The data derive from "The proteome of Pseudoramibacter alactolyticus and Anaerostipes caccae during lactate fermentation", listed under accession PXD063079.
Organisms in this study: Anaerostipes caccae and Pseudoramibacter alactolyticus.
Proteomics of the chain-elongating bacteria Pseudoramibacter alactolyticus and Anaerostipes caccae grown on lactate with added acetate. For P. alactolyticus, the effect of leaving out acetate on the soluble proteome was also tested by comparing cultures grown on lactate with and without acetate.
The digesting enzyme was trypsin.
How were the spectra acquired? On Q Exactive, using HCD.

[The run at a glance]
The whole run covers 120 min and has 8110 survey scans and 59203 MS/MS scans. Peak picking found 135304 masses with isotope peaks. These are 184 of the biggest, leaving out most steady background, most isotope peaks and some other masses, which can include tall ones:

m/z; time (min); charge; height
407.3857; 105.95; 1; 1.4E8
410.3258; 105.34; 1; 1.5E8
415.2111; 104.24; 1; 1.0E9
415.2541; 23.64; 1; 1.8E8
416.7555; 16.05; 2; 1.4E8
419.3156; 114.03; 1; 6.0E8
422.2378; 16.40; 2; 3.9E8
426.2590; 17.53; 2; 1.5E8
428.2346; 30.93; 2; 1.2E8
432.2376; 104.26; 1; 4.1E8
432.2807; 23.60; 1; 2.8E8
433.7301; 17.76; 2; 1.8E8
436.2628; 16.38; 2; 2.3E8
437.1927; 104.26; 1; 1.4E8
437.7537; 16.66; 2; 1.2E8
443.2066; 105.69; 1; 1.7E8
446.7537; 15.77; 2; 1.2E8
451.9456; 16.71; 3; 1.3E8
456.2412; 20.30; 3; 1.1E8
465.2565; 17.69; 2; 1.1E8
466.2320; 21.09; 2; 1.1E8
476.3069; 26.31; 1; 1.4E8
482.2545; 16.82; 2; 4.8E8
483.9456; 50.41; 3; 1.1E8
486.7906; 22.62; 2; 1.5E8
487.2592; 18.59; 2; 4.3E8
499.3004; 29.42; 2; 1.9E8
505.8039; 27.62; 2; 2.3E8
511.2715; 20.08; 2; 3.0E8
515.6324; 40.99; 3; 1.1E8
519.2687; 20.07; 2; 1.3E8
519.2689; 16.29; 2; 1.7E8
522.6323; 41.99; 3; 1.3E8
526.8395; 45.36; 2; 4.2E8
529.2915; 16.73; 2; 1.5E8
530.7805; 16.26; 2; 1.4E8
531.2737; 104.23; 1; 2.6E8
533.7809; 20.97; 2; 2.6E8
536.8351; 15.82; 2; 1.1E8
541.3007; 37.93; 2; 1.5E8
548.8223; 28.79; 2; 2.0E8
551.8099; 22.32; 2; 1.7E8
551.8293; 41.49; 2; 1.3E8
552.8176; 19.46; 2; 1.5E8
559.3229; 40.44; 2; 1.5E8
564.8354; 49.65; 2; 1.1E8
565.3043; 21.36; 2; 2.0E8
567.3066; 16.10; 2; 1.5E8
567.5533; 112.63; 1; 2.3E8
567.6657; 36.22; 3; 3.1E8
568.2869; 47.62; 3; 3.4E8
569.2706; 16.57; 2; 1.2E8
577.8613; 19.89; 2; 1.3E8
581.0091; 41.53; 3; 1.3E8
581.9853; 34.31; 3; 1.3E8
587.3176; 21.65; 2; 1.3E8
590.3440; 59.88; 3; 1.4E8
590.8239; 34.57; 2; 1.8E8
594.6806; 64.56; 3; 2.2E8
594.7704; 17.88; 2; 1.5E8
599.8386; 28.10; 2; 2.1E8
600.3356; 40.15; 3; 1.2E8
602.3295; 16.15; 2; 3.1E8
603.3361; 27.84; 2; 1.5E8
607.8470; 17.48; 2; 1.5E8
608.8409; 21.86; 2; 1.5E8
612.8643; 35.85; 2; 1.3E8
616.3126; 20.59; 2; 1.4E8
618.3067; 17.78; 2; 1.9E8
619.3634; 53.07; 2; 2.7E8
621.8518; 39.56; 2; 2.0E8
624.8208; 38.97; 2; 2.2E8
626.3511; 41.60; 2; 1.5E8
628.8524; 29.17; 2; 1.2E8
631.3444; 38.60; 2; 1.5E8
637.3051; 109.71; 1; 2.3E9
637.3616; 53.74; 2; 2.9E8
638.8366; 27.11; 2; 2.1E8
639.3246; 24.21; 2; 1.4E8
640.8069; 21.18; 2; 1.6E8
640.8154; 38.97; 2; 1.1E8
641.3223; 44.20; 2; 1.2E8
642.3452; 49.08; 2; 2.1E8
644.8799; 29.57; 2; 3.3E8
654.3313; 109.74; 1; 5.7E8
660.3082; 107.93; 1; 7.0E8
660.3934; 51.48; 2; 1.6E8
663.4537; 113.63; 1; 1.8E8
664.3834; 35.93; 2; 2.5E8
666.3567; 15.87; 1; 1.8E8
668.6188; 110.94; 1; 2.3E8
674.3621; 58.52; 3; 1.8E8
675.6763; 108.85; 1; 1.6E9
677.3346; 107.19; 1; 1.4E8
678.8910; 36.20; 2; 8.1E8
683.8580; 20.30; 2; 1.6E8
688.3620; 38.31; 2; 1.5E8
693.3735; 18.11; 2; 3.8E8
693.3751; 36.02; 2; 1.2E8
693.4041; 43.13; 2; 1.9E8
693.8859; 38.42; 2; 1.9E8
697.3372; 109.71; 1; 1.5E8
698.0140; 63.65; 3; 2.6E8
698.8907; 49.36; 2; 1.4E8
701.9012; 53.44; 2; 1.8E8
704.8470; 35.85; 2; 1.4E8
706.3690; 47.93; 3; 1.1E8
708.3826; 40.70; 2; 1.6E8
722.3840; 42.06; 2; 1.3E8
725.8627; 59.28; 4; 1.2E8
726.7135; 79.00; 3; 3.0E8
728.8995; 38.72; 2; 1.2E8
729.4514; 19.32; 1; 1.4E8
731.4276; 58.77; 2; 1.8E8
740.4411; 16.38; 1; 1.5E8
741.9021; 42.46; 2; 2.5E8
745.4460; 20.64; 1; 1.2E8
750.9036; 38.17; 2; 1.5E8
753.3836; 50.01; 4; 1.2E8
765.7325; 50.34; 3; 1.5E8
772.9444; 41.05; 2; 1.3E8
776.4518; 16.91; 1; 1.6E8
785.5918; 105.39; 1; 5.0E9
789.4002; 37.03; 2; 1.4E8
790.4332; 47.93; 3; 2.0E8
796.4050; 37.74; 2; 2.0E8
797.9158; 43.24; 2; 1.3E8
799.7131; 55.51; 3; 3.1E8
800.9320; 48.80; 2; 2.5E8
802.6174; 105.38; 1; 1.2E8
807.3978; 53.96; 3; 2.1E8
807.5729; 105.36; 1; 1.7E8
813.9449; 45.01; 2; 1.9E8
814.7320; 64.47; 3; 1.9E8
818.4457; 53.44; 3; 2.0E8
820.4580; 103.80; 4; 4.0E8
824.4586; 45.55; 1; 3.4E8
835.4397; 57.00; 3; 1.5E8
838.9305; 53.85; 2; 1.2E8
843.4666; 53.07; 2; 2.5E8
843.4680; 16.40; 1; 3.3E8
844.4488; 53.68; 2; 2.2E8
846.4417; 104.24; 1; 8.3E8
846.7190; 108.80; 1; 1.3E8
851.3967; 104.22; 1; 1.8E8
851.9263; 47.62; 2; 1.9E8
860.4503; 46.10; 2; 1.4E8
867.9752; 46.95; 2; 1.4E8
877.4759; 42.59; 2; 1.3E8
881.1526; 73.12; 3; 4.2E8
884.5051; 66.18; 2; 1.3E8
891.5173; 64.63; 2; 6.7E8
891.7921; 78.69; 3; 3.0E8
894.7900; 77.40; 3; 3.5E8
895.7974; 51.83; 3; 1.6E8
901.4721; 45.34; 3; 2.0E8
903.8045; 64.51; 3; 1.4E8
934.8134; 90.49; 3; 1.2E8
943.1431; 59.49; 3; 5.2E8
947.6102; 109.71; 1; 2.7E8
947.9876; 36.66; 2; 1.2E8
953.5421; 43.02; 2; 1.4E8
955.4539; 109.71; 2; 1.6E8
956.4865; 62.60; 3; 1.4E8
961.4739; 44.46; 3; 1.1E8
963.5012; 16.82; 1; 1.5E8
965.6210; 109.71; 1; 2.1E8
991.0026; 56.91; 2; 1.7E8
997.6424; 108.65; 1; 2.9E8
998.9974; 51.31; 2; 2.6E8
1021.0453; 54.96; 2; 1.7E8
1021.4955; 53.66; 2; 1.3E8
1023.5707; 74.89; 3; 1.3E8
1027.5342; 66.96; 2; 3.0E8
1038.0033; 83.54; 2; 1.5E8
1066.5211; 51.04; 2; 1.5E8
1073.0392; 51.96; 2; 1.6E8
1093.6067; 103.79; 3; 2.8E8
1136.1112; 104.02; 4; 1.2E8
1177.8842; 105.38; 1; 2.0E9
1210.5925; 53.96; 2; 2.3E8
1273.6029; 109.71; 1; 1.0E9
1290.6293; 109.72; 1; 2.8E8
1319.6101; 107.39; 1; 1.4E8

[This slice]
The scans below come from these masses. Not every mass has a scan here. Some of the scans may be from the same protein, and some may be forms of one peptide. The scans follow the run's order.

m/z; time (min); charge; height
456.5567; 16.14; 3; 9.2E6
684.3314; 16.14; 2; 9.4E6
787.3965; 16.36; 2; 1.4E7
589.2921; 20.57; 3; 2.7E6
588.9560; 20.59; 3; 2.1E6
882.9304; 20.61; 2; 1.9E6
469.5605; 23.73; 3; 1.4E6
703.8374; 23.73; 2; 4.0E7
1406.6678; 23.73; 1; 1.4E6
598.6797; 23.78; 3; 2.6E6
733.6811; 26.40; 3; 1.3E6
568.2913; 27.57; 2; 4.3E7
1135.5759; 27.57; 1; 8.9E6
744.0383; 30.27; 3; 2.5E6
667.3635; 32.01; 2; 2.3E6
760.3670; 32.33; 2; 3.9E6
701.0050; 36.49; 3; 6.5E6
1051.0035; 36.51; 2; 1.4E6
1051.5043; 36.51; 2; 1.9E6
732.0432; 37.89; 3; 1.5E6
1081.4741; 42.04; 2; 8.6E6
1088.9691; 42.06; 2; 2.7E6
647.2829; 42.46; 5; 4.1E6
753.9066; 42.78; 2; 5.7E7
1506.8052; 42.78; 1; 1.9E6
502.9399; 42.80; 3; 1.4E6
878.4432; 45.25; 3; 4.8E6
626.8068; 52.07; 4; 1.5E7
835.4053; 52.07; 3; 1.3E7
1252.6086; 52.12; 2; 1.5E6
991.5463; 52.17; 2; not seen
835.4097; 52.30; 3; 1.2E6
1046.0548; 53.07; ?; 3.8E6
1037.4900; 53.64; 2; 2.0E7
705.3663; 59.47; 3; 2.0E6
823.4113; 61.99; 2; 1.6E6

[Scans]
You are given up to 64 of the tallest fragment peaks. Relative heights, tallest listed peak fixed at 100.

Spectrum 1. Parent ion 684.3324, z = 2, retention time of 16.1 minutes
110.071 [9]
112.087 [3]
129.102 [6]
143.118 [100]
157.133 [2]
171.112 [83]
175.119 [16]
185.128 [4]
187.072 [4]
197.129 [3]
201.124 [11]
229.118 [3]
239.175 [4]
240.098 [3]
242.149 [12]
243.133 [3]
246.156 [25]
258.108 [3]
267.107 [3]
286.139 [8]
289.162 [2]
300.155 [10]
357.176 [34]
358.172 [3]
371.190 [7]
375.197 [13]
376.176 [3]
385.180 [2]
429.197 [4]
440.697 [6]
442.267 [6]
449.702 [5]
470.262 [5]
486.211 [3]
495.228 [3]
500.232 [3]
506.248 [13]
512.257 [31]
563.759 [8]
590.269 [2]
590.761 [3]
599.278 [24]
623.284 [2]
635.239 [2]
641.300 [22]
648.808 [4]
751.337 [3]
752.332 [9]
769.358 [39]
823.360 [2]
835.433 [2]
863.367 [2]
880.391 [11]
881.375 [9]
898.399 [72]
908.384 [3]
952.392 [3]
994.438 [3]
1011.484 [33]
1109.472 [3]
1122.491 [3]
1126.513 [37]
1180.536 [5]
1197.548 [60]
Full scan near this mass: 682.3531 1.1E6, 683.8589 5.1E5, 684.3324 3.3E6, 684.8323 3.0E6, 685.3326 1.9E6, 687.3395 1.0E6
Top hit: AVADIEQEHEAR
Confidence in the match: very high, 99%
Lower-ranked matches: -
Source protein: Rubrerythrin (HMP0721_1894, E6MIQ9)
Fragment ions: 110.071 = Imm-H, 112.087 = Imm-R-NH3, 143.118 = a2, 171.112 = b2, 175.119 = y1, 187.072 = int(AD), 201.124 = int(DI-CO), 229.118 = int(DI), 240.098 = int(EQ-H2O), 242.149 = b3, 243.133 = int(IE), 246.156 = y2, 258.108 = int(EQ), 267.107 = int(EH), 286.139 = int(VAD), 300.155 = int(ADI), 357.176 = b4, 358.172 = y3-NH3, 371.190 = int(IEQ), 375.197 = y3, 376.176 = y6-H2O(2+), 385.180 = y6(2+), 429.197 = int(ADIE), 440.697 = y7-H2O(2+), 442.267 = a5, 449.702 = y7(2+), 470.262 = b5, 495.228 = y4-NH3, 500.232 = int(IEQE), 506.248 = y8(2+), 512.257 = y4, 563.759 = y9(2+), 590.269 = y10-H2O(2+), 590.761 = y10-NH3(2+), 599.278 = y10(2+), 623.284 = y5-H2O, 641.300 = y5, 648.808 = y11(2+), 752.332 = y6-NH3, 769.358 = y6, 880.391 = y7-H2O, 881.375 = y7-NH3, 898.399 = y7, 1011.484 = y8, 1126.513 = y9, 1197.548 = y10

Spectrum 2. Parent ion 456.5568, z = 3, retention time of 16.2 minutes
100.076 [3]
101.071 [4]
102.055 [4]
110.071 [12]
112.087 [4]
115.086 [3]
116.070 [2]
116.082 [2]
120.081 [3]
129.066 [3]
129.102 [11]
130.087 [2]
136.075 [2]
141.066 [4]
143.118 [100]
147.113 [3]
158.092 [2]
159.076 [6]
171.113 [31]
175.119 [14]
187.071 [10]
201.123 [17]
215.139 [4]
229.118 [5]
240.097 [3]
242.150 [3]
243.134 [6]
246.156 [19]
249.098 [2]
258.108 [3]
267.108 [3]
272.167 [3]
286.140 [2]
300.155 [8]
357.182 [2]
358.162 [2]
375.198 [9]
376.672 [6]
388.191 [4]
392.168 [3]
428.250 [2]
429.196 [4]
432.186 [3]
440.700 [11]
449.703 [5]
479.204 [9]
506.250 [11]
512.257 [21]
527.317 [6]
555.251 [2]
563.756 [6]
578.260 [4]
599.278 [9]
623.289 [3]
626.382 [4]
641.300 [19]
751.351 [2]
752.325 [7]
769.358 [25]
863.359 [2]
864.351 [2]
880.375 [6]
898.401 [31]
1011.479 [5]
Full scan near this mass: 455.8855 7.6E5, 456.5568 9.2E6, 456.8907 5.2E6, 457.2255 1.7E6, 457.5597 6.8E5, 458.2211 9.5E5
Same neutral mass as scan 1, at another charge and at about the same time. Recurring here: scan 1's y5, y6, y7, y7(2+), y8, y8(2+), y9(2+) and y10(2+).
Top hit: AVADIEQEHEAR
Confidence in the match: very high, 99%
Lower-ranked matches: -
Source protein: Rubrerythrin (HMP0721_1894, E6MIQ9)
Fragment ions: 101.071 = Imm-Q, 102.055 = Imm-E, 110.071 = Imm-H, 112.087 = Imm-R-NH3, 143.118 = a2, 158.092 = y1-NH3, 159.076 = int(AD-CO), 171.113 = b2, 175.119 = y1, 187.071 = int(AD), 201.123 = int(DI-CO), 215.139 = int(IE-CO), 229.118 = int(DI), 240.097 = int(EQ-H2O), 242.150 = b3, 243.134 = int(IE), 246.156 = y2, 249.098 = int(EH-H2O), 258.108 = int(EQ), 267.108 = int(EH), 286.140 = int(VAD), 300.155 = int(ADI), 358.162 = int(DIE), 375.198 = y3, 376.672 = y6-NH3(2+), 429.196 = int(ADIE), 440.700 = y7-H2O(2+), 449.703 = y7(2+), 506.250 = y8(2+), 512.257 = y4, 555.251 = y9-NH3(2+), 563.756 = y9(2+), 599.278 = y10(2+), 623.289 = y5-H2O, 641.300 = y5, 751.351 = y6-H2O, 752.325 = y6-NH3, 769.358 = y6, 898.401 = y7, 1011.479 = y8

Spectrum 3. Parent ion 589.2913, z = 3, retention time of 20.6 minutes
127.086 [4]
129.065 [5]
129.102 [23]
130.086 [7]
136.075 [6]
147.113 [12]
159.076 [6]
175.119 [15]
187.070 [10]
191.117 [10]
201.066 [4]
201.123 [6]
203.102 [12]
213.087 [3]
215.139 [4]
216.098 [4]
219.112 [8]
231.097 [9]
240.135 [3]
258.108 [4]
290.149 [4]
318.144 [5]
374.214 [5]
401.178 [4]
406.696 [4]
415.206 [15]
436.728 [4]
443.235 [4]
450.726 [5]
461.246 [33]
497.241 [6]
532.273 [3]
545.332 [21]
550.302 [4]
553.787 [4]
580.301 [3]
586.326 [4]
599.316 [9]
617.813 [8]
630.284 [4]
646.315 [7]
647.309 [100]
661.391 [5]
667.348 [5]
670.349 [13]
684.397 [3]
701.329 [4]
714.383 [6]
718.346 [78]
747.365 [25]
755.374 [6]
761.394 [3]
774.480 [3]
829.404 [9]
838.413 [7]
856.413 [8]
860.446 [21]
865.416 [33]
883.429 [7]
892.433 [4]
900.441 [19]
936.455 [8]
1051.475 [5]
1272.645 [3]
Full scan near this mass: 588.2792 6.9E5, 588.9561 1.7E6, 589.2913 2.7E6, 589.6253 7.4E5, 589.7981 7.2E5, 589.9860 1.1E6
Top hit: TEKNLQDAFAGESQAR selected as M+1
Confidence in the match: very high, 99%
Lower-ranked matches: -
Source protein: Rubrerythrin (HMP0721_1894, E6MIQ9)
Fragment ions: 129.065 = int(AG), 159.076 = int(DA-CO), 175.119 = y1, 187.070 = int(DA), 191.117 = int(AF-CO), 203.102 = a2, 213.087 = b2-H2O, 216.098 = int(SQ), 219.112 = int(AF), 231.097 = b2, 258.108 = int(AGE), 290.149 = int(AFA), 374.214 = y3, 406.696 = b7-NH3(2+), 415.206 = b7(2+), 443.235 = y4-H2O, 450.726 = b8(2+), 461.246 = y4, 630.284 = y6-NH3, 647.309 = y6, 714.383 = b6, 718.346 = y7, 829.404 = b7, 865.416 = y8, 900.441 = b8, 936.455 = y9, 1051.475 = y10

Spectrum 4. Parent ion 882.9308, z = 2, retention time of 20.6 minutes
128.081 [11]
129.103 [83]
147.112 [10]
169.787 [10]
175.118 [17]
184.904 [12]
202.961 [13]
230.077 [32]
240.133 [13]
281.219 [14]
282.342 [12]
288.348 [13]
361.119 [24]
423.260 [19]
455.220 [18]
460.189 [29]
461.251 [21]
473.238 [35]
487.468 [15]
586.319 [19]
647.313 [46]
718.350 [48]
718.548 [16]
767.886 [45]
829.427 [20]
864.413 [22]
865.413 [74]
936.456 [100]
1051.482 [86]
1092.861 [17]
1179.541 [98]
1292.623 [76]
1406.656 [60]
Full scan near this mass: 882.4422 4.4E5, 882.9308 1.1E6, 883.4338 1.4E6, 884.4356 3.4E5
Top hit: TEKNLQDAFAGESQAR
Confidence in the match: very high, 99%
Lower-ranked matches: -
Source protein: Rubrerythrin (HMP0721_1894, E6MIQ9)
Fragment ions: 175.118 = y1, 455.220 = b4-H2O, 461.251 = y4, 473.238 = b4, 586.319 = b5, 647.313 = y6, 718.350 = y7, 767.886 = y14(2+), 865.413 = y8, 936.456 = y9, 1051.482 = y10, 1179.541 = y11, 1292.623 = y12, 1406.656 = y13

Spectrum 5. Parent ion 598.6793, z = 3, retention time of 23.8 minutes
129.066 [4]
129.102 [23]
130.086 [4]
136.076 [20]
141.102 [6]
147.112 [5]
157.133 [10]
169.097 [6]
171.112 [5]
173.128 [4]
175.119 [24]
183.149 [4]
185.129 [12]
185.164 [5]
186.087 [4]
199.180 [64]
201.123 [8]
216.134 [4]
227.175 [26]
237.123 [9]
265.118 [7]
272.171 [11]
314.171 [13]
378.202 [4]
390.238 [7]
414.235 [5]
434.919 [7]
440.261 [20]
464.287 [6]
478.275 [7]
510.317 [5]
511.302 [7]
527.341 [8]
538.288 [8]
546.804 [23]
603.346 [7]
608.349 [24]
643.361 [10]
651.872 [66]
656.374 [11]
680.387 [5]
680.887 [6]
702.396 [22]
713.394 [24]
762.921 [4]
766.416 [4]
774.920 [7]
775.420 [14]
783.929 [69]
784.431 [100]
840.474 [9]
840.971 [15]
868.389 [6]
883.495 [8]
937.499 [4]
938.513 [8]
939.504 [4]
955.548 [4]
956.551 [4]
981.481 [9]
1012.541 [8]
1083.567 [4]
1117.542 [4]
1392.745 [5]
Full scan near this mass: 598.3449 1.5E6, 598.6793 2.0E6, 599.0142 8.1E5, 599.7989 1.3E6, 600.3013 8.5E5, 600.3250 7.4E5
Top hit: IIYTPLHGSGNIPVRR selected as M+1
Confidence in the match: very high, 99%
Lower-ranked matches: -
Source protein: phosphoglucomutase (alpha-D-glucose-1,6-bisphosphate-dependent) (HMP0721_1750, E6MIB5)
Fragment ions: 136.076 = Imm-Y, 175.119 = y1, 199.180 = a2, 227.175 = b2, 237.123 = int(YT-CO), 265.118 = int(YT), 378.202 = int(IYT), 390.238 = b3, 478.275 = y9(2+), 510.317 = y4-NH3, 527.341 = y4, 538.288 = y10-NH3(2+), 546.804 = y10(2+), 603.346 = y11(2+), 643.361 = y12-NH3(2+), 651.872 = y12(2+), 702.396 = y13(2+), 774.920 = y14-H2O(2+), 775.420 = y14-NH3(2+), 783.929 = y14(2+), 784.431 = y14(2+) 13C, 840.474 = y15(2+), 840.971 = y15(2+) 13C, 938.513 = y9-NH3, 955.548 = y9, 956.551 = y9 13C

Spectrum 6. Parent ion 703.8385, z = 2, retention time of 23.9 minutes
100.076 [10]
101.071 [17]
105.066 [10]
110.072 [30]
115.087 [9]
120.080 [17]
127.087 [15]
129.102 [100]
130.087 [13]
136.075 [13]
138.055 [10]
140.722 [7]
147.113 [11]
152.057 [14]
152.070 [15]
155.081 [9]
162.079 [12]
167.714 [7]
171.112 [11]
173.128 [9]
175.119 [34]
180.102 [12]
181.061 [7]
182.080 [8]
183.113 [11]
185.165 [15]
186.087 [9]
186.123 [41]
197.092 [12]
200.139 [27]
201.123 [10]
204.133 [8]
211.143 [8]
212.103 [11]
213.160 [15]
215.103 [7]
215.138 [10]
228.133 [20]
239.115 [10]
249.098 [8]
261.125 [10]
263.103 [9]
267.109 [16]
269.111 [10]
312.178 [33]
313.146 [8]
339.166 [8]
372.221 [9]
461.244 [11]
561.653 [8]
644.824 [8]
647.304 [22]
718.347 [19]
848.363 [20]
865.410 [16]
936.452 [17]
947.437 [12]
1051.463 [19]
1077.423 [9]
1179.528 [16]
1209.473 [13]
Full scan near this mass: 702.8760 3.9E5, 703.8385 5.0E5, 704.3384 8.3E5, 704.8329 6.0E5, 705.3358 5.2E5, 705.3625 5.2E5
Compared with scan 4, the neutral mass is about 358.18 Da lighter. Recurring here: scan 4's y1, y4, y6, y7, y8, y9, y10 and y11. Moved by the same mass: scan 4's b5 to 228.133 (b2 here).
Top hit: NLQDAFAGESQAR
Confidence in the match: very high, 99%
Lower-ranked matches: -
Source protein: Rubrerythrin (HMP0721_1894, E6MIQ9)
Fragment ions: 101.071 = Imm-Q, 120.080 = Imm-F, 175.119 = y1, 200.139 = a2, 228.133 = b2, 339.166 = b3-NH3, 461.244 = y4, 647.304 = y6, 718.347 = y7, 865.410 = y8, 936.452 = y9, 1051.463 = y10, 1179.528 = y11

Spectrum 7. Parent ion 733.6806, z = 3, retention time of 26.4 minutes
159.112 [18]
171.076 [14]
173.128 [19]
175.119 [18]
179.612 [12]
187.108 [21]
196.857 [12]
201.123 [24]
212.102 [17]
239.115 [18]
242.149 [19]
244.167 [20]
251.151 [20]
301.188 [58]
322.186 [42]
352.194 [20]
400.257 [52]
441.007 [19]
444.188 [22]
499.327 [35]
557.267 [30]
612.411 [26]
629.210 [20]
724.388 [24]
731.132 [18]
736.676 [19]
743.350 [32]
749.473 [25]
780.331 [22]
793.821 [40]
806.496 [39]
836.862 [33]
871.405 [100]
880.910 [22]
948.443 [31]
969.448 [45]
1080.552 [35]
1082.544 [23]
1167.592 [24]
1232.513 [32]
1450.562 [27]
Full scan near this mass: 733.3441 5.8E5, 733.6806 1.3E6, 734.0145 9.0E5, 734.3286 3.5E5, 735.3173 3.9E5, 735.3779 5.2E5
Top hit: DGDRIWQC[Carbamidomethyl]SNC[Carbamidomethyl]GHIVVGPK selected as M+1
Confidence in the match: very high, 99%
Lower-ranked matches: -
Source protein: Rubrerythrin (HMP0721_1894, E6MIQ9)
Fragment ions: 244.167 = y2, 251.151 = int(HI), 301.188 = y3, 400.257 = y4, 444.188 = b4, 499.327 = y5, 557.267 = b5, 612.411 = y6, 743.350 = b6, 749.473 = y7, 793.821 = b13(2+), 806.496 = y8, 871.405 = b7, 1080.552 = y10, 1167.592 = y11, 1232.513 = b10

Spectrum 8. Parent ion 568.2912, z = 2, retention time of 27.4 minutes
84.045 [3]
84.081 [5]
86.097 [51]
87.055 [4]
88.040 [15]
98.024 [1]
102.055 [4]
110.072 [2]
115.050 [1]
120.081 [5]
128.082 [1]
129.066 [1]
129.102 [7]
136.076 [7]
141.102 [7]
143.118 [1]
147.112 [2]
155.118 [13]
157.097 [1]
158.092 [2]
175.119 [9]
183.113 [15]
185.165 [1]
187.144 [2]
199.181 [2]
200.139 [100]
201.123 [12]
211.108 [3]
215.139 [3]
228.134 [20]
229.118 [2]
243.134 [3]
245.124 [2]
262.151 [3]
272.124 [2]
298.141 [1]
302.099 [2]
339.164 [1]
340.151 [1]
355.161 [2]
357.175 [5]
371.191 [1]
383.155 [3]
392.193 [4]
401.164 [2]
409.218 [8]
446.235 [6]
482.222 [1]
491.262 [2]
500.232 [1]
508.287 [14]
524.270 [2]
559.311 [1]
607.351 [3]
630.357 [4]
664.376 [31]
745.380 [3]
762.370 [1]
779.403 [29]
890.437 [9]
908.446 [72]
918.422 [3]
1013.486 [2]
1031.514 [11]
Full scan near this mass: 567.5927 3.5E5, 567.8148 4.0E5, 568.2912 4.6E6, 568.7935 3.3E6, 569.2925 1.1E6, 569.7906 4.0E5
Top hit: NIEDGVVFSR
Confidence in the match: very high, 99%
Lower-ranked matches: -
Source protein: Rubrerythrin (HMP0721_1894, E6MIQ9)
Fragment ions: 84.045 = Imm-E-H2O, 86.097 = Imm-L/I, 87.055 = a1, 88.040 = Imm-D, 102.055 = Imm-E, 120.081 = Imm-F, 129.102 = int(GV-CO), 157.097 = int(GV), 158.092 = y1-NH3, 175.119 = y1, 200.139 = a2, 211.108 = b2-NH3, 215.139 = int(IE-CO), 228.134 = b2, 243.134 = int(IE), 245.124 = y2-NH3, 262.151 = y2, 272.124 = int(DGV), 302.099 = int(EDG), 339.164 = b3-H2O, 340.151 = b3-NH3, 357.175 = b3, 371.191 = int(DGVV), 392.193 = y3-NH3, 401.164 = int(EDGV), 409.218 = y3, 491.262 = y4-NH3, 508.287 = y4, 607.351 = y5, 664.376 = y6, 762.370 = y7-NH3, 779.403 = y7, 890.437 = y8-H2O, 908.446 = y8

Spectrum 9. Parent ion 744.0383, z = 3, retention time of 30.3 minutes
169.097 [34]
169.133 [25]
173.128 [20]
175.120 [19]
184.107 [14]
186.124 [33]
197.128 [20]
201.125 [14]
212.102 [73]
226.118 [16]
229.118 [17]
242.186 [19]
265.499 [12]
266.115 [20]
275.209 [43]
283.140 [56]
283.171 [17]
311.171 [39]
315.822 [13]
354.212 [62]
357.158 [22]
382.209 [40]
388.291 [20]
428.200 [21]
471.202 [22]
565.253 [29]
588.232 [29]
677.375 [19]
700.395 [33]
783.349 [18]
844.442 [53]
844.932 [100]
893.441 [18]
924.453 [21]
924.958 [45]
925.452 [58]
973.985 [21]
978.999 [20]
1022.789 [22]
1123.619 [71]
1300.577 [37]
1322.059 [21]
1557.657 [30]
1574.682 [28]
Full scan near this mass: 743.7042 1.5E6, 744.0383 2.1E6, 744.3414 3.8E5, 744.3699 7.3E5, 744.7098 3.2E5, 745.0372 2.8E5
Top hit: APNVC[Carbamidomethyl]PVC[Carbamidomethyl]AHPQAYFEIKK selected as M+1
Confidence in the match: high, 90%
Lower-ranked matches: -
Source protein: Rubrerythrin (HMP0721_1894, E6MIQ9)
Fragment ions: 169.097 = b2, 266.115 = b3-NH3, 275.209 = y2, 283.140 = b3, 311.171 = int(PNV), 354.212 = a4, 357.158 = int(VC[Carbamidomethyl]P), 382.209 = b4, 388.291 = y3, 428.200 = int(PVC[Carbamidomethyl]A), 471.202 = int(PNVC[Carbamidomethyl]), 565.253 = int(PVC[Carbamidomethyl]AH), 783.349 = b14(2+), 844.442 = y14(2+), 924.453 = y15(2+), 924.958 = y15(2+) 13C, 925.452 = y15(2+) 13C2, 973.985 = y16(2+), 1123.619 = y9

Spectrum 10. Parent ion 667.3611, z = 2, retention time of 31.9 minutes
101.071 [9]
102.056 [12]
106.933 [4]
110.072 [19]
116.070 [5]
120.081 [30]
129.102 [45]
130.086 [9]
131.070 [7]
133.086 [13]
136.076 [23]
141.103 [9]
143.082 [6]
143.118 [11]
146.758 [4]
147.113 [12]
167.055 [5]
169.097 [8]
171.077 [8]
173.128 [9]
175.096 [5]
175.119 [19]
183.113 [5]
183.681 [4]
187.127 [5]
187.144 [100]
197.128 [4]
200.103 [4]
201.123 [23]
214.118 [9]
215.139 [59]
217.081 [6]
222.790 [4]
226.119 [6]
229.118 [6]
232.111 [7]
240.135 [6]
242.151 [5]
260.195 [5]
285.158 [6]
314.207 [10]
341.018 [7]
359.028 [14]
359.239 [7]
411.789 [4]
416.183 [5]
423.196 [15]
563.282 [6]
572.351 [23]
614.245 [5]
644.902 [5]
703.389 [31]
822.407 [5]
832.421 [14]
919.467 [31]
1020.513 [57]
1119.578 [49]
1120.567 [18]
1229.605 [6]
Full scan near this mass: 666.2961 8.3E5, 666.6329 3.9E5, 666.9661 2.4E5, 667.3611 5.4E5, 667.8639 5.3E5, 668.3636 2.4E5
Top hit: TIVTSEMGGVIAR
Confidence in the match: very high, 99%
Lower-ranked matches: -
Source protein: phosphoglucomutase (alpha-D-glucose-1,6-bisphosphate-dependent) (HMP0721_1750, E6MIB5)
Fragment ions: 102.056 = Imm-E, 173.128 = int(VT-CO), 175.119 = y1, 183.113 = int(VT-H2O), 187.144 = a2, 197.128 = b2-H2O, 201.123 = int(VT), 214.118 = int(GGV), 215.139 = b2, 217.081 = int(SE), 314.207 = b3, 359.239 = y3, 572.351 = y6, 703.389 = y7, 919.467 = y9, 1020.513 = y10, 1119.578 = y11

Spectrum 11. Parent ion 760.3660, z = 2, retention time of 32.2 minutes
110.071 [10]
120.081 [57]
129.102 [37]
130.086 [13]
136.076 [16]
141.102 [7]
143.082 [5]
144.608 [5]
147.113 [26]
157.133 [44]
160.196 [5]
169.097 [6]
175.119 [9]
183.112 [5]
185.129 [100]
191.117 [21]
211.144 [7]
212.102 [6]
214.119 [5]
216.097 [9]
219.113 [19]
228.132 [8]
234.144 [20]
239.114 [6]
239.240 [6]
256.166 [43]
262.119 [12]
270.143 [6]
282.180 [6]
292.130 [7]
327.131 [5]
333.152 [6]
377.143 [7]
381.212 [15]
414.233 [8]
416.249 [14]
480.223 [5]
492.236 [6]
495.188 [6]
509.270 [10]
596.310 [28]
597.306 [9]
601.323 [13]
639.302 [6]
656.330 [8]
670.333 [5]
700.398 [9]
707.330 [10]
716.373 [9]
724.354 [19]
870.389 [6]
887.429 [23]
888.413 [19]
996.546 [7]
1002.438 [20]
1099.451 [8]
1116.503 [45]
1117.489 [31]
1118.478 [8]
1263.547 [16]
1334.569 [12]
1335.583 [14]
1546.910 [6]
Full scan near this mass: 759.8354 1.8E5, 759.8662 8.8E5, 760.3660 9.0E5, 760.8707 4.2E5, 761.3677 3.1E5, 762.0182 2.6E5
Top hit: LAAFNDYQSQFSK selected as M+1
Confidence in the match: very high, 98%
Lower-ranked matches: -
Source protein: phosphoglucomutase (alpha-D-glucose-1,6-bisphosphate-dependent) (HMP0721_1750, E6MIB5)
Fragment ions: 120.081 = Imm-F, 129.102 = y1-H2O, 130.086 = y1-NH3, 136.076 = Imm-Y, 143.082 = int(AA), 147.113 = y1, 157.133 = a2, 185.129 = b2, 191.117 = int(AF-CO), 216.097 = int(QS), 219.113 = int(AF), 234.144 = y2, 256.166 = b3, 262.119 = int(FN), 292.130 = int(YQ), 333.152 = int(AFN), 377.143 = int(FND), 381.212 = y3, 492.236 = y4-NH3, 509.270 = y4, 596.310 = y5, 707.330 = y6-NH3, 724.354 = y6, 870.389 = y7-NH3, 887.429 = y7, 1002.438 = y8, 1099.451 = y9-NH3, 1116.503 = y9, 1263.547 = y10

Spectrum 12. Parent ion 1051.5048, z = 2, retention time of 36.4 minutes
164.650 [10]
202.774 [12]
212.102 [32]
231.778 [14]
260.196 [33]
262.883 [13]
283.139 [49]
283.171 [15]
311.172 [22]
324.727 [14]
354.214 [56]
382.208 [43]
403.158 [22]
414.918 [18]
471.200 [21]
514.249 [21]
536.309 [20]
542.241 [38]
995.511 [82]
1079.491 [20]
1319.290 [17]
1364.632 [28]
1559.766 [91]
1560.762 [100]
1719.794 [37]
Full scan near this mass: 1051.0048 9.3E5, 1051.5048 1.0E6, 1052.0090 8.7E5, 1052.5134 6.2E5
Top hit: APNVC[Carbamidomethyl]PVC[Carbamidomethyl]AHPQAYFEIK selected as M+1
Confidence in the match: high, 90%
Lower-ranked matches: -
Source protein: Rubrerythrin (HMP0721_1894, E6MIQ9)
Fragment ions: 212.102 = int(PN), 260.196 = y2, 283.139 = b3, 311.172 = int(PNV), 354.214 = a4, 382.208 = b4, 471.200 = int(PNVC[Carbamidomethyl]), 536.309 = y4, 542.241 = b5, 995.511 = y8, 1559.766 = y13, 1560.762 = y13 13C, 1719.794 = y14

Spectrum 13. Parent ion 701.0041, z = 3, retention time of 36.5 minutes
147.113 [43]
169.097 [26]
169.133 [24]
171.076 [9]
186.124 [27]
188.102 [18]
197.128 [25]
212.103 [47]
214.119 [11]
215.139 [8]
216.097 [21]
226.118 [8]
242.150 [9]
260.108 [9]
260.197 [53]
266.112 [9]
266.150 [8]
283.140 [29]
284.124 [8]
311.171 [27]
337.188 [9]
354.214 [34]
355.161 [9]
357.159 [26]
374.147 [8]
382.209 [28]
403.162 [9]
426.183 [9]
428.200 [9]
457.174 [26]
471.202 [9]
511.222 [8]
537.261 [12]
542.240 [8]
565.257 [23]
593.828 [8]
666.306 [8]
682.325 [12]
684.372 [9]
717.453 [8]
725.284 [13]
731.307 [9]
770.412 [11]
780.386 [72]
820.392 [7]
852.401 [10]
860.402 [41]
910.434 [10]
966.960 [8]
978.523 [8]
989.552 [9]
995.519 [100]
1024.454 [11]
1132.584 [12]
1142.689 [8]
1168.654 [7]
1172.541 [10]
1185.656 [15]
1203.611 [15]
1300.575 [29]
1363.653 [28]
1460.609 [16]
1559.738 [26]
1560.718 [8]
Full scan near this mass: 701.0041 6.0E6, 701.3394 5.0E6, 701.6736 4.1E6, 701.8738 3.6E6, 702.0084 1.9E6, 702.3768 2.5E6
Top hit: APNVC[Carbamidomethyl]PVC[Carbamidomethyl]AHPQAYFEIK
Confidence in the match: very high, 99%
Lower-ranked matches: -
Source protein: Rubrerythrin (HMP0721_1894, E6MIQ9)
Fragment ions: 147.113 = y1, 169.097 = b2, 169.133 = int(PV-CO), 186.124 = int(NV-CO), 197.128 = int(PV), 212.103 = int(PN), 214.119 = int(NV), 226.118 = int(PQ), 260.108 = int(VC[Carbamidomethyl]), 260.197 = y2, 266.112 = b3-NH3, 283.140 = b3, 311.171 = int(PNV), 354.214 = a4, 357.159 = int(VC[Carbamidomethyl]P), 374.147 = int(NVC[Carbamidomethyl]), 382.209 = b4, 471.202 = int(PNVC[Carbamidomethyl]), 511.222 = int(AYFE), 542.240 = b5, 565.257 = int(PVC[Carbamidomethyl]AH), 666.306 = b12(2+), 682.325 = y11(2+), 770.412 = y6, 780.386 = y13(2+), 860.402 = y14(2+), 966.960 = y16(2+), 995.519 = y8, 1132.584 = y9, 1203.611 = y10, 1363.653 = y11

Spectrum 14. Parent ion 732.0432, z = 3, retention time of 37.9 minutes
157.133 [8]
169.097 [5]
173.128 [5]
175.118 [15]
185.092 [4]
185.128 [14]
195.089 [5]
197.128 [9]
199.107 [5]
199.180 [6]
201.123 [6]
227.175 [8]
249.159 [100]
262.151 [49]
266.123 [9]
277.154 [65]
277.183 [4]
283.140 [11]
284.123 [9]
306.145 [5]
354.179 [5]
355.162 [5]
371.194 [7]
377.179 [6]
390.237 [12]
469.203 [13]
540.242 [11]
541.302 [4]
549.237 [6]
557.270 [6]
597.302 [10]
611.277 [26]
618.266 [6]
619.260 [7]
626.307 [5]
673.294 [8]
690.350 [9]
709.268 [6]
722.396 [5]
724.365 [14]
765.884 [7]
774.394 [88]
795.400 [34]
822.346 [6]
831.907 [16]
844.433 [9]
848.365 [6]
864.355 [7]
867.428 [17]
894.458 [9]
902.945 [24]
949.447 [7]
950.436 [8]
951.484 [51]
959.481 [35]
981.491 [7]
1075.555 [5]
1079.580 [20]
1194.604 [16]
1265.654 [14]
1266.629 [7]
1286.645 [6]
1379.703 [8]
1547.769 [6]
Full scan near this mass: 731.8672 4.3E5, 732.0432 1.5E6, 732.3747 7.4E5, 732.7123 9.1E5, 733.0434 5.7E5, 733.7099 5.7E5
Top hit: YLLAADPANADKGVAIAYDSR
Confidence in the match: very high, 99%
Lower-ranked matches: -
Source protein: phosphoglucomutase (alpha-D-glucose-1,6-bisphosphate-dependent) (HMP0721_1750, E6MIB5)
Fragment ions: 157.133 = int(LA-CO), 169.097 = int(PA), 175.118 = y1, 185.128 = int(LA), 199.180 = int(LL-CO), 227.175 = int(LL), 249.159 = a2, 262.151 = y2, 277.154 = b2, 283.140 = int(PAN), 284.123 = int(ADP), 306.145 = y5(2+), 354.179 = int(PANA), 355.162 = int(AADP), 371.194 = int(LAAD), 377.179 = y3, 390.237 = b3, 469.203 = int(PANAD), 540.242 = y4, 597.302 = int(PANADK), 611.277 = y5, 690.350 = y13(2+), 724.365 = y6, 765.884 = y15-NH3(2+), 774.394 = y15(2+), 795.400 = y7, 831.907 = y16(2+), 867.428 = y17(2+), 894.458 = y8, 902.945 = y18(2+), 951.484 = y9, 959.481 = y19(2+), 1079.580 = y10, 1194.604 = y11, 1265.654 = y12, 1379.703 = y13, 1547.769 = y15

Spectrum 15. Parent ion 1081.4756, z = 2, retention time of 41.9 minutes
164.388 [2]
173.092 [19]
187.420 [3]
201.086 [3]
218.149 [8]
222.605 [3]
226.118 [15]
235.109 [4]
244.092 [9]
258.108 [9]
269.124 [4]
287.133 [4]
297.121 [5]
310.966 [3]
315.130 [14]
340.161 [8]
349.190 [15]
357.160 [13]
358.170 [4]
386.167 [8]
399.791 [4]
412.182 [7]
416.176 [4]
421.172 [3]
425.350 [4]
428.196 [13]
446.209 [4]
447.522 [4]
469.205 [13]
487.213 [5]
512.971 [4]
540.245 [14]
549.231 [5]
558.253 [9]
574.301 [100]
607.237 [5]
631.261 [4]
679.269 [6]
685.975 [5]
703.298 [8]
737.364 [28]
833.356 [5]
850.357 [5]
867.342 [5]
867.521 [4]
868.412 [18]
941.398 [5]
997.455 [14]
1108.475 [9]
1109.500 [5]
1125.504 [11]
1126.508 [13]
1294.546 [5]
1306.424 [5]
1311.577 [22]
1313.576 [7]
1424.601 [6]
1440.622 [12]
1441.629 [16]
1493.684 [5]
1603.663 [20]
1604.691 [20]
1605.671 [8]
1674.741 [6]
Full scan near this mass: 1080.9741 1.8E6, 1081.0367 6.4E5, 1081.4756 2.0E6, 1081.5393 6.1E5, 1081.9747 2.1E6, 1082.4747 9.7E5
Top hit: TAAGGEAYEWQEMYPQMAK selected as M+1
Confidence in the match: very high, 99%
Lower-ranked matches: -
Source protein: Rubrerythrin (HMP0721_1894, E6MIQ9)
Fragment ions: 173.092 = b2, 201.086 = int(EA), 218.149 = y2, 226.118 = b3-H2O, 235.109 = int(AY), 244.092 = int(GGE), 258.108 = int(QE), 315.130 = int(AGGE), 340.161 = b5-H2O, 349.190 = y3, 357.160 = int(PQM), 358.170 = b5, 421.172 = int(GEAY), 428.196 = int(PQMA), 469.205 = b6-H2O, 487.213 = b6, 540.245 = b7-H2O, 558.253 = b7, 574.301 = y5, 703.298 = b8-H2O, 737.364 = y6, 850.357 = b9, 868.412 = y7, 997.455 = y8, 1108.475 = y9-NH3, 1125.504 = y9, 1126.508 = y9 13C, 1294.546 = y10-NH3, 1311.577 = y10, 1440.622 = y11, 1441.629 = y11 13C, 1674.741 = y13

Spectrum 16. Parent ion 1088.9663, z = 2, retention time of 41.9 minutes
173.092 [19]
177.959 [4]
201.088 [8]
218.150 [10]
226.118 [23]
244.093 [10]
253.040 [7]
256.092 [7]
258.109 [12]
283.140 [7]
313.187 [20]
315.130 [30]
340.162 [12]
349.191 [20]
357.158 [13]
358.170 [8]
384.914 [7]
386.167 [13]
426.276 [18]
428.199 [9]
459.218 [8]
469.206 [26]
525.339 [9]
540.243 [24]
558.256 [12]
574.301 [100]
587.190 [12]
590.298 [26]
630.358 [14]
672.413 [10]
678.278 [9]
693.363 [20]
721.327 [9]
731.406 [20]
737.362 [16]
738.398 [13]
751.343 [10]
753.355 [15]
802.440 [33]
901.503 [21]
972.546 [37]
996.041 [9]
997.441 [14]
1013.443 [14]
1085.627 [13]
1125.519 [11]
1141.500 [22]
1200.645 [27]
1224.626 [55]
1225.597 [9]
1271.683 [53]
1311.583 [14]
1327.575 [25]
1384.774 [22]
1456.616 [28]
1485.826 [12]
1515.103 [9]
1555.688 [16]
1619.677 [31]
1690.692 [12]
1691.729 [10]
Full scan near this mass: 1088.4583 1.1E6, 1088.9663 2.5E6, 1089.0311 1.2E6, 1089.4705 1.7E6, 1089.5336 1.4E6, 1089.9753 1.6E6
Top hit: TAAGGEAYEWQEM[Oxidation]YPQMAK
Confidence in the match: very high, 98%
Lower-ranked matches: -
Source protein: Rubrerythrin (HMP0721_1894, E6MIQ9)
Fragment ions: 173.092 = b2, 218.150 = y2, 226.118 = b3-H2O, 244.093 = int(GGE), 258.109 = int(GEA), 283.140 = b4-H2O, 315.130 = int(AGGE), 340.162 = b5-H2O, 349.191 = y3, 357.158 = int(PQM), 358.170 = b5, 428.199 = int(PQMA), 469.206 = b6-H2O, 540.243 = b7-H2O, 558.256 = b7, 574.301 = y5, 737.362 = y6, 1013.443 = y8, 1141.500 = y9, 1327.575 = y10, 1456.616 = y11, 1555.688 = y12-CH4SO, 1619.677 = y12

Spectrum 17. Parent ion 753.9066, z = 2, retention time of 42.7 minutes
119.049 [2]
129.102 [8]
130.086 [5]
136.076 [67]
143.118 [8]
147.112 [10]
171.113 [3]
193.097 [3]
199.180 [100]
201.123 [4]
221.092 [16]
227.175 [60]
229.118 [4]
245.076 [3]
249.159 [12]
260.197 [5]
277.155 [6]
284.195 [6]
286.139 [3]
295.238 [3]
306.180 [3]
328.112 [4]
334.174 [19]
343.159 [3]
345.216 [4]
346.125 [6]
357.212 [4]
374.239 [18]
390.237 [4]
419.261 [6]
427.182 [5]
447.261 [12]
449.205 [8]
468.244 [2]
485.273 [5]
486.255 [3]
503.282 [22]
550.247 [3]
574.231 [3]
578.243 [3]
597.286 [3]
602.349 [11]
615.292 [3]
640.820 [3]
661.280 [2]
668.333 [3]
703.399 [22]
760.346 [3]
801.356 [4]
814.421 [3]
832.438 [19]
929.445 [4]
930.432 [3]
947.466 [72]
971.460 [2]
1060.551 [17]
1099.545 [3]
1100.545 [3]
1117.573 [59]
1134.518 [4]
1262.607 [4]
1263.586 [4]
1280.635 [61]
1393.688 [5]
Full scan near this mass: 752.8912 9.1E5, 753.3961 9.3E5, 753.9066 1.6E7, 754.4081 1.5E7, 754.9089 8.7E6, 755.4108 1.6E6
Top hit: ILYGIDETVENLK
Confidence in the match: very high, 99%
Lower-ranked matches: -
Source protein: Rubrerythrin (HMP0721_1894, E6MIQ9)
Fragment ions: 129.102 = y1-H2O, 130.086 = y1-NH3, 136.076 = Imm-Y, 143.118 = int(GI-CO), 147.112 = y1, 171.113 = int(GI), 193.097 = int(YG-CO), 199.180 = a2, 201.123 = int(TV), 221.092 = int(YG), 227.175 = b2, 229.118 = int(ID), 245.076 = int(DE), 249.159 = int(LY-CO), 260.197 = y2, 277.155 = int(LY), 286.139 = int(GID), 328.112 = int(DET-H2O), 334.174 = int(LYG), 343.159 = int(VEN), 346.125 = int(DET), 357.212 = y3-NH3, 374.239 = y3, 390.237 = b3, 419.261 = a4, 447.261 = b4, 449.205 = int(YGID), 485.273 = y4-H2O, 486.255 = y4-NH3, 503.282 = y4, 602.349 = y5, 640.820 = y11(2+), 703.399 = y6, 832.438 = y7, 930.432 = y8-NH3, 947.466 = y8, 1060.551 = y9, 1100.545 = y10-NH3, 1117.573 = y10, 1280.635 = y11

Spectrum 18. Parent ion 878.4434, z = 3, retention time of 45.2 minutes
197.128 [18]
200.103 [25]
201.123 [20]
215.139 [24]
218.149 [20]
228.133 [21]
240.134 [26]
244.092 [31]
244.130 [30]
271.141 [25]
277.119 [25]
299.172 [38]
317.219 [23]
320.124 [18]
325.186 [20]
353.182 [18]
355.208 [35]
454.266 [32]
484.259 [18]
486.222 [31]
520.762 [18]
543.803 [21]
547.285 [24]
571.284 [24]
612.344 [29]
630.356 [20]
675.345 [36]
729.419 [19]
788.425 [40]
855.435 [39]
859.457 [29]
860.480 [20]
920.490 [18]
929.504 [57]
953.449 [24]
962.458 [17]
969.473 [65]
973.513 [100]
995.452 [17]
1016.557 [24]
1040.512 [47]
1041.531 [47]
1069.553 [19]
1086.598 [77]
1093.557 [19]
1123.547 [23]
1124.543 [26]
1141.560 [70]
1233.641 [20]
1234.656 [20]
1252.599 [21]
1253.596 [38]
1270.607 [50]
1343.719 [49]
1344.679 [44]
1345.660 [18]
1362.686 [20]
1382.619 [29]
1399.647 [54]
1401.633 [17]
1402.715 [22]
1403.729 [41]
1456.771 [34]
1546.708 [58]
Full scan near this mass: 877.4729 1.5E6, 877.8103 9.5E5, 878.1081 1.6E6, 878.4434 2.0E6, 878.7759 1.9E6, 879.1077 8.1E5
Top hit: KDGFVQIANIFEETANNEKEHAK selected as M+1
Confidence in the match: very high, 99%
Lower-ranked matches: -
Source protein: Rubrerythrin (HMP0721_1894, E6MIQ9)
Fragment ions: 201.123 = y2-NH3, 218.149 = y2, 228.133 = int(VQ), 244.092 = int(NE), 244.130 = b2, 277.119 = int(FE), 299.172 = int(IAN), 320.124 = int(DGF), 355.208 = y3, 484.259 = y4, 520.762 = y9(2+), 543.803 = b10(2+), 547.285 = b5, 571.284 = y10(2+), 612.344 = y5, 675.345 = b6, 788.425 = b7, 855.435 = y7, 859.457 = b8, 969.473 = y8, 973.513 = b9, 1040.512 = y9, 1069.553 = b10-NH3, 1086.598 = b10, 1123.547 = y10-H2O, 1124.543 = y10-NH3, 1141.560 = y10, 1233.641 = b11, 1252.599 = y22(2+), 1253.596 = y11-NH3, 1270.607 = y11, 1344.679 = b12-H2O, 1345.660 = b12-NH3, 1362.686 = b12, 1382.619 = y12-NH3, 1399.647 = y12, 1546.708 = y13

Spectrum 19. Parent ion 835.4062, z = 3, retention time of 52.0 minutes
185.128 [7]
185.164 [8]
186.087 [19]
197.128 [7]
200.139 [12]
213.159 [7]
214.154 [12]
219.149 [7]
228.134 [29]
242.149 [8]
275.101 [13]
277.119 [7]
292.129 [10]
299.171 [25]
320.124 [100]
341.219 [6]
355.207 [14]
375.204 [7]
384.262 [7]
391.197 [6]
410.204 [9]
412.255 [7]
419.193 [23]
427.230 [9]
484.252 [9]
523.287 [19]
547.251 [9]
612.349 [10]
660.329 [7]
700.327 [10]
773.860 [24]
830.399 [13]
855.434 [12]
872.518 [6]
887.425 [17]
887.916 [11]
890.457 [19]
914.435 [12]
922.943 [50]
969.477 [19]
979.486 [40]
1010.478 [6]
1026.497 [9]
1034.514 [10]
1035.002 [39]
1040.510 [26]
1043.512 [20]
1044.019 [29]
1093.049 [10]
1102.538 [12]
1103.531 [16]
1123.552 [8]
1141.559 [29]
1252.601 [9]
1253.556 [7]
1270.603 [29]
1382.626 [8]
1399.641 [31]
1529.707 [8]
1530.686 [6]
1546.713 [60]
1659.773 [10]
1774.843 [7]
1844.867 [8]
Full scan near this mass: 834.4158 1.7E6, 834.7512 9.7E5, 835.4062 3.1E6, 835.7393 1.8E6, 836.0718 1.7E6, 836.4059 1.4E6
Top hit: DGFVQIANIFEETANNEKEHAK
Confidence in the match: very high, 99%
Lower-ranked matches: -
Source protein: Rubrerythrin (HMP0721_1894, E6MIQ9)
Fragment ions: 185.128 = int(IA), 186.087 = int(AN), 200.139 = y2-H2O, 214.154 = int(QI-CO), 228.134 = int(VQ), 242.149 = int(QI), 277.119 = int(FE), 292.129 = a3, 299.171 = int(IAN), 320.124 = b3, 341.219 = int(VQI), 355.207 = y3, 375.204 = int(FVQ), 391.197 = a4, 412.255 = int(VQIA), 419.193 = b4, 427.230 = int(QIAN), 484.252 = y4, 547.251 = b5, 612.349 = y5, 660.329 = b6, 700.327 = y12(2+), 773.860 = y13(2+), 830.399 = y14(2+), 855.434 = y7, 887.425 = y15(2+), 914.435 = y16-NH3(2+), 922.943 = y16(2+), 969.477 = y8, 979.486 = y17(2+), 1034.514 = y18-H2O(2+), 1035.002 = y18-NH3(2+), 1040.510 = y9, 1043.512 = y18(2+), 1044.019 = y18(2+) 13C, 1093.049 = y19(2+), 1123.552 = y10-H2O, 1141.559 = y10, 1252.601 = y11-H2O, 1270.603 = y11, 1382.626 = y12-NH3, 1399.641 = y12, 1546.713 = y13, 1844.867 = y16

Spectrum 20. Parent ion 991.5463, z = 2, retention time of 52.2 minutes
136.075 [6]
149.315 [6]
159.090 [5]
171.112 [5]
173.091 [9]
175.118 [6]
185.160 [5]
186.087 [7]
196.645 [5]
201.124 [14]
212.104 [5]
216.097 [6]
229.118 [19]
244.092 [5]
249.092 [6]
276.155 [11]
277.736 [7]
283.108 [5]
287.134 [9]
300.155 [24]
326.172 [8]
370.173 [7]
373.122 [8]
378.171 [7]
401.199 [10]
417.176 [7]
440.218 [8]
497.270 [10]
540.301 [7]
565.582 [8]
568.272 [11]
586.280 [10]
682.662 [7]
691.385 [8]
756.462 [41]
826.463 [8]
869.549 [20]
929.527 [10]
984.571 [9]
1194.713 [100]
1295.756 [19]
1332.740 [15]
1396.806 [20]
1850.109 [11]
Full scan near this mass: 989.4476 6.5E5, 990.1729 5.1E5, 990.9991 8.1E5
Top hit: DLATGQTTPLDLPVSNVLK
Confidence in the match: very high, 99%
Lower-ranked matches: -
Source protein: phosphoglucomutase (alpha-D-glucose-1,6-bisphosphate-dependent) (HMP0721_1750, E6MIB5)
Fragment ions: 173.091 = int(AT), 186.087 = int(GQ), 201.124 = a2, 229.118 = b2, 287.134 = int(TGQ), 300.155 = b3, 326.172 = int(PLD), 401.199 = b4, 440.218 = b5-H2O, 497.270 = int(PVSNV), 568.272 = b6-H2O, 586.280 = b6, 756.462 = y7, 869.549 = y8, 984.571 = y9, 1194.713 = y11, 1295.756 = y12, 1396.806 = y13

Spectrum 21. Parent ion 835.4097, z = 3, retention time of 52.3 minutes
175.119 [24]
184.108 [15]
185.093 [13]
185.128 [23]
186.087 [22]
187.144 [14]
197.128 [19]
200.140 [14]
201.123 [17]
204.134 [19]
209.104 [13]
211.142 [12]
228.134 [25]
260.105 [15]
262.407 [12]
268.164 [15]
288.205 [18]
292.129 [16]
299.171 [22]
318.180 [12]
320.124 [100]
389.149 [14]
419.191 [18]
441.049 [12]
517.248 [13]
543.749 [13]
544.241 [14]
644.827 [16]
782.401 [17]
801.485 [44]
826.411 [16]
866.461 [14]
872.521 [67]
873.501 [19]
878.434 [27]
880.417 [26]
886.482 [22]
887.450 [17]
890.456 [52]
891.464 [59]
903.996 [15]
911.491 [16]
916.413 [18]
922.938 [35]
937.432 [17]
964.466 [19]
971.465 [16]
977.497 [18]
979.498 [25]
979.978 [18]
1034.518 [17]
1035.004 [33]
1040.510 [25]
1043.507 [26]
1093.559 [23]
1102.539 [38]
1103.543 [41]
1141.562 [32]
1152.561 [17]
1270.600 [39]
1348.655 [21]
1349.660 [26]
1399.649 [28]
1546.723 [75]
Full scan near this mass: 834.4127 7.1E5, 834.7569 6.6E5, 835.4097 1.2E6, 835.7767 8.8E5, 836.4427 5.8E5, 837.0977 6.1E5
The same precursor as scan 19 and at about the same time. Recurring here: scan 19's y9, y10, y11, y12, y13, y16(2+), y17(2+) and y18(2+).
Top hit: DGFVQIANIFEETANNEKEHAK
Confidence in the match: high, 90%
Lower-ranked matches: -
Source protein: Rubrerythrin (HMP0721_1894, E6MIQ9)
Fragment ions: 200.140 = y2-H2O, 201.123 = y2-NH3, 292.129 = a3, 299.171 = int(IAN), 320.124 = b3, 419.191 = b4, 878.434 = y15-H2O(2+), 922.938 = y16(2+), 979.498 = y17(2+), 1034.518 = y18-H2O(2+), 1035.004 = y18-NH3(2+), 1040.510 = y9, 1043.507 = y18(2+), 1141.562 = y10, 1270.600 = y11, 1399.649 = y12, 1546.723 = y13

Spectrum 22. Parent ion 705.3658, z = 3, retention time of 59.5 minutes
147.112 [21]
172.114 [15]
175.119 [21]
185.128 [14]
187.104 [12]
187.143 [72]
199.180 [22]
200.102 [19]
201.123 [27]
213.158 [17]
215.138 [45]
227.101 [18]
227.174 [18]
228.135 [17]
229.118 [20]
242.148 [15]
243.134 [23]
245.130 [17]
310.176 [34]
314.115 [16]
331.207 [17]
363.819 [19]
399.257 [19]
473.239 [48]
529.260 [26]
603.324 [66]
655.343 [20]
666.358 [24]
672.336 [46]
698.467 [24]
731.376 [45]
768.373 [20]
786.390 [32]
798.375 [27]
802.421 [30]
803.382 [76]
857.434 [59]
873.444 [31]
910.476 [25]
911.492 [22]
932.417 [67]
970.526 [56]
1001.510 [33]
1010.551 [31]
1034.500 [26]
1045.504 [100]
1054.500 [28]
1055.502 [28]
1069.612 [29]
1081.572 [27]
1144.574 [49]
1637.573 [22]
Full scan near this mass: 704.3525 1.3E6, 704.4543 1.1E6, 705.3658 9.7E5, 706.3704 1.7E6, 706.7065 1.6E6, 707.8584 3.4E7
Top hit: DKDAVVASALVIEMAQYYK
Confidence in the match: very high, 99%
Lower-ranked matches: -
Source protein: phosphoglucomutase (alpha-D-glucose-1,6-bisphosphate-dependent) (HMP0721_1750, E6MIB5)
Fragment ions: 147.112 = y1, 227.101 = b2-NH3, 310.176 = y2, 473.239 = y3, 529.260 = b5, 672.336 = y5, 786.390 = b8, 803.382 = y6, 857.434 = b9, 932.417 = y7, 970.526 = b10, 1045.504 = y8, 1144.574 = y9

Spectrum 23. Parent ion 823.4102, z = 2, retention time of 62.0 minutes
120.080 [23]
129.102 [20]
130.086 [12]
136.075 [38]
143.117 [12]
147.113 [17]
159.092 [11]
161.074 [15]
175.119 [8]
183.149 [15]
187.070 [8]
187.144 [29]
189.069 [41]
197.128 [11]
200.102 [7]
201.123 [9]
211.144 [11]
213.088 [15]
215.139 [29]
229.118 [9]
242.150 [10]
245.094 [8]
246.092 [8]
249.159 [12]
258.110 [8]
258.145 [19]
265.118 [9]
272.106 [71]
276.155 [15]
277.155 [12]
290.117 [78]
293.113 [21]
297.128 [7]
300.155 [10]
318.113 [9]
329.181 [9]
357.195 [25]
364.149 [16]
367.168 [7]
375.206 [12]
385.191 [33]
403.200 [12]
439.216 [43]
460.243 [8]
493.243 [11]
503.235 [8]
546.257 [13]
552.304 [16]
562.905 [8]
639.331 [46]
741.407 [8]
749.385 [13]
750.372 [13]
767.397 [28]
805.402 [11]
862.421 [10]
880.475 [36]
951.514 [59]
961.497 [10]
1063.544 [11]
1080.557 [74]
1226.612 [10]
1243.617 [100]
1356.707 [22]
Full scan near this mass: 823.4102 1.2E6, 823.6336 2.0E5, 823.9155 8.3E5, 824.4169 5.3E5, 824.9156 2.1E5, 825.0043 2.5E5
Top hit: GMTLYEALQSLYEK
Confidence in the match: very high, 99%
Lower-ranked matches: -
Source protein: phosphoglucomutase (alpha-D-glucose-1,6-bisphosphate-dependent) (HMP0721_1750, E6MIB5)
Fragment ions: 129.102 = y1-H2O, 130.086 = y1-NH3, 136.075 = Imm-Y, 147.113 = y1, 161.074 = a2, 187.144 = int(TL-CO), 189.069 = b2, 197.128 = int(TL-H2O), 201.123 = int(SL), 215.139 = int(TL), 242.150 = int(LQ), 249.159 = int(LY-CO), 258.145 = y2-H2O, 265.118 = int(YE-CO), 272.106 = b3-H2O, 276.155 = y2, 277.155 = int(LY), 290.117 = b3, 293.113 = int(YE), 329.181 = int(LQS), 364.149 = int(YEA), 375.206 = a4, 385.191 = b4-H2O, 403.200 = b4, 439.216 = y3, 552.304 = y4, 639.331 = y5, 749.385 = y6-H2O, 750.372 = y6-NH3, 767.397 = y6, 880.475 = y7, 951.514 = y8, 1063.544 = y9-NH3, 1080.557 = y9, 1243.617 = y10, 1356.707 = y11

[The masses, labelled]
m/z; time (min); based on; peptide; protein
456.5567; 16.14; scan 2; AVADIEQEHEAR; Rubrerythrin (E6MIQ9)
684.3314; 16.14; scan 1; AVADIEQEHEAR; Rubrerythrin (E6MIQ9)
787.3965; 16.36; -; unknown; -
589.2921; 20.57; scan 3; TEKNLQDAFAGESQAR selected as M+1; Rubrerythrin (E6MIQ9)
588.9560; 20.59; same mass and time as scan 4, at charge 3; TEKNLQDAFAGESQAR; Rubrerythrin (E6MIQ9)
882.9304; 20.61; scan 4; TEKNLQDAFAGESQAR; Rubrerythrin (E6MIQ9)
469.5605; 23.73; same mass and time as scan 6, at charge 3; NLQDAFAGESQAR; Rubrerythrin (E6MIQ9)
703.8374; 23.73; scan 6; NLQDAFAGESQAR; Rubrerythrin (E6MIQ9)
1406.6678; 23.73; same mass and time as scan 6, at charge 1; NLQDAFAGESQAR; Rubrerythrin (E6MIQ9)
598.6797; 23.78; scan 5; IIYTPLHGSGNIPVRR selected as M+1; phosphoglucomutase (alpha-D-glucose-1,6-bisphosphate-dependent) (E6MIB5)
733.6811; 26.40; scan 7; DGDRIWQC[Carbamidomethyl]SNC[Carbamidomethyl]GHIVVGPK selected as M+1; Rubrerythrin (E6MIQ9)
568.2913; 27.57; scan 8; NIEDGVVFSR; Rubrerythrin (E6MIQ9)
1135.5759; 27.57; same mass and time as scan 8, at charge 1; NIEDGVVFSR; Rubrerythrin (E6MIQ9)
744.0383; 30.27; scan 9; APNVC[Carbamidomethyl]PVC[Carbamidomethyl]AHPQAYFEIKK selected as M+1; Rubrerythrin (E6MIQ9)
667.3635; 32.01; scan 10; TIVTSEMGGVIAR; phosphoglucomutase (alpha-D-glucose-1,6-bisphosphate-dependent) (E6MIB5)
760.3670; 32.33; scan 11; LAAFNDYQSQFSK selected as M+1; phosphoglucomutase (alpha-D-glucose-1,6-bisphosphate-dependent) (E6MIB5)
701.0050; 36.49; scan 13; APNVC[Carbamidomethyl]PVC[Carbamidomethyl]AHPQAYFEIK; Rubrerythrin (E6MIQ9)
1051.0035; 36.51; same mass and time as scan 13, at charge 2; APNVC[Carbamidomethyl]PVC[Carbamidomethyl]AHPQAYFEIK; Rubrerythrin (E6MIQ9)
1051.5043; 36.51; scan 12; APNVC[Carbamidomethyl]PVC[Carbamidomethyl]AHPQAYFEIK selected as M+1; Rubrerythrin (E6MIQ9)
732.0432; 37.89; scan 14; YLLAADPANADKGVAIAYDSR; phosphoglucomutase (alpha-D-glucose-1,6-bisphosphate-dependent) (E6MIB5)
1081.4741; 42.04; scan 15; TAAGGEAYEWQEMYPQMAK selected as M+1; Rubrerythrin (E6MIQ9)
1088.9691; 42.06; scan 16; TAAGGEAYEWQEM[Oxidation]YPQMAK; Rubrerythrin (E6MIQ9)
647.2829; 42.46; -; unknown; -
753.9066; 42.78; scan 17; ILYGIDETVENLK; Rubrerythrin (E6MIQ9)
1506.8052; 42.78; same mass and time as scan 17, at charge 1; ILYGIDETVENLK; Rubrerythrin (E6MIQ9)
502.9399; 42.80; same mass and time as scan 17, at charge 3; ILYGIDETVENLK; Rubrerythrin (E6MIQ9)
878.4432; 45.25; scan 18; KDGFVQIANIFEETANNEKEHAK selected as M+1; Rubrerythrin (E6MIQ9)
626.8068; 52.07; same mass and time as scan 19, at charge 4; DGFVQIANIFEETANNEKEHAK; Rubrerythrin (E6MIQ9)
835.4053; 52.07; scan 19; DGFVQIANIFEETANNEKEHAK; Rubrerythrin (E6MIQ9)
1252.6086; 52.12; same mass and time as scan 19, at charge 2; DGFVQIANIFEETANNEKEHAK; Rubrerythrin (E6MIQ9)
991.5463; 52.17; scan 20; DLATGQTTPLDLPVSNVLK; phosphoglucomutase (alpha-D-glucose-1,6-bisphosphate-dependent) (E6MIB5)
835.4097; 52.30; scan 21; DGFVQIANIFEETANNEKEHAK; Rubrerythrin (E6MIQ9)
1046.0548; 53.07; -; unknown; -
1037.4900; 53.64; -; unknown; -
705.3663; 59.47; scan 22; DKDAVVASALVIEMAQYYK; phosphoglucomutase (alpha-D-glucose-1,6-bisphosphate-dependent) (E6MIB5)
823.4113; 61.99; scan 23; GMTLYEALQSLYEK; phosphoglucomutase (alpha-D-glucose-1,6-bisphosphate-dependent) (E6MIB5)

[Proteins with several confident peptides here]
- Scans 1, 2, 3, 4, 6, 7, 8, 9, 12, 13, 15, 16, 17, 18, 19 and 21: 11 peptides of Rubrerythrin (HMP0721_1894, E6MIQ9). These scans cover residues 17-32, 44-66, 71-102, 118-129 and 136-183 of its 186 residues.
- Scans 5, 10, 11, 14, 20, 22 and 23: 7 peptides of phosphoglucomutase (alpha-D-glucose-1,6-bisphosphate-dependent) (HMP0721_1750, E6MIB5). These scans cover residues 74-94, 224-239, 343-355, 404-422, 425-438 and 480-511 of its 563 residues.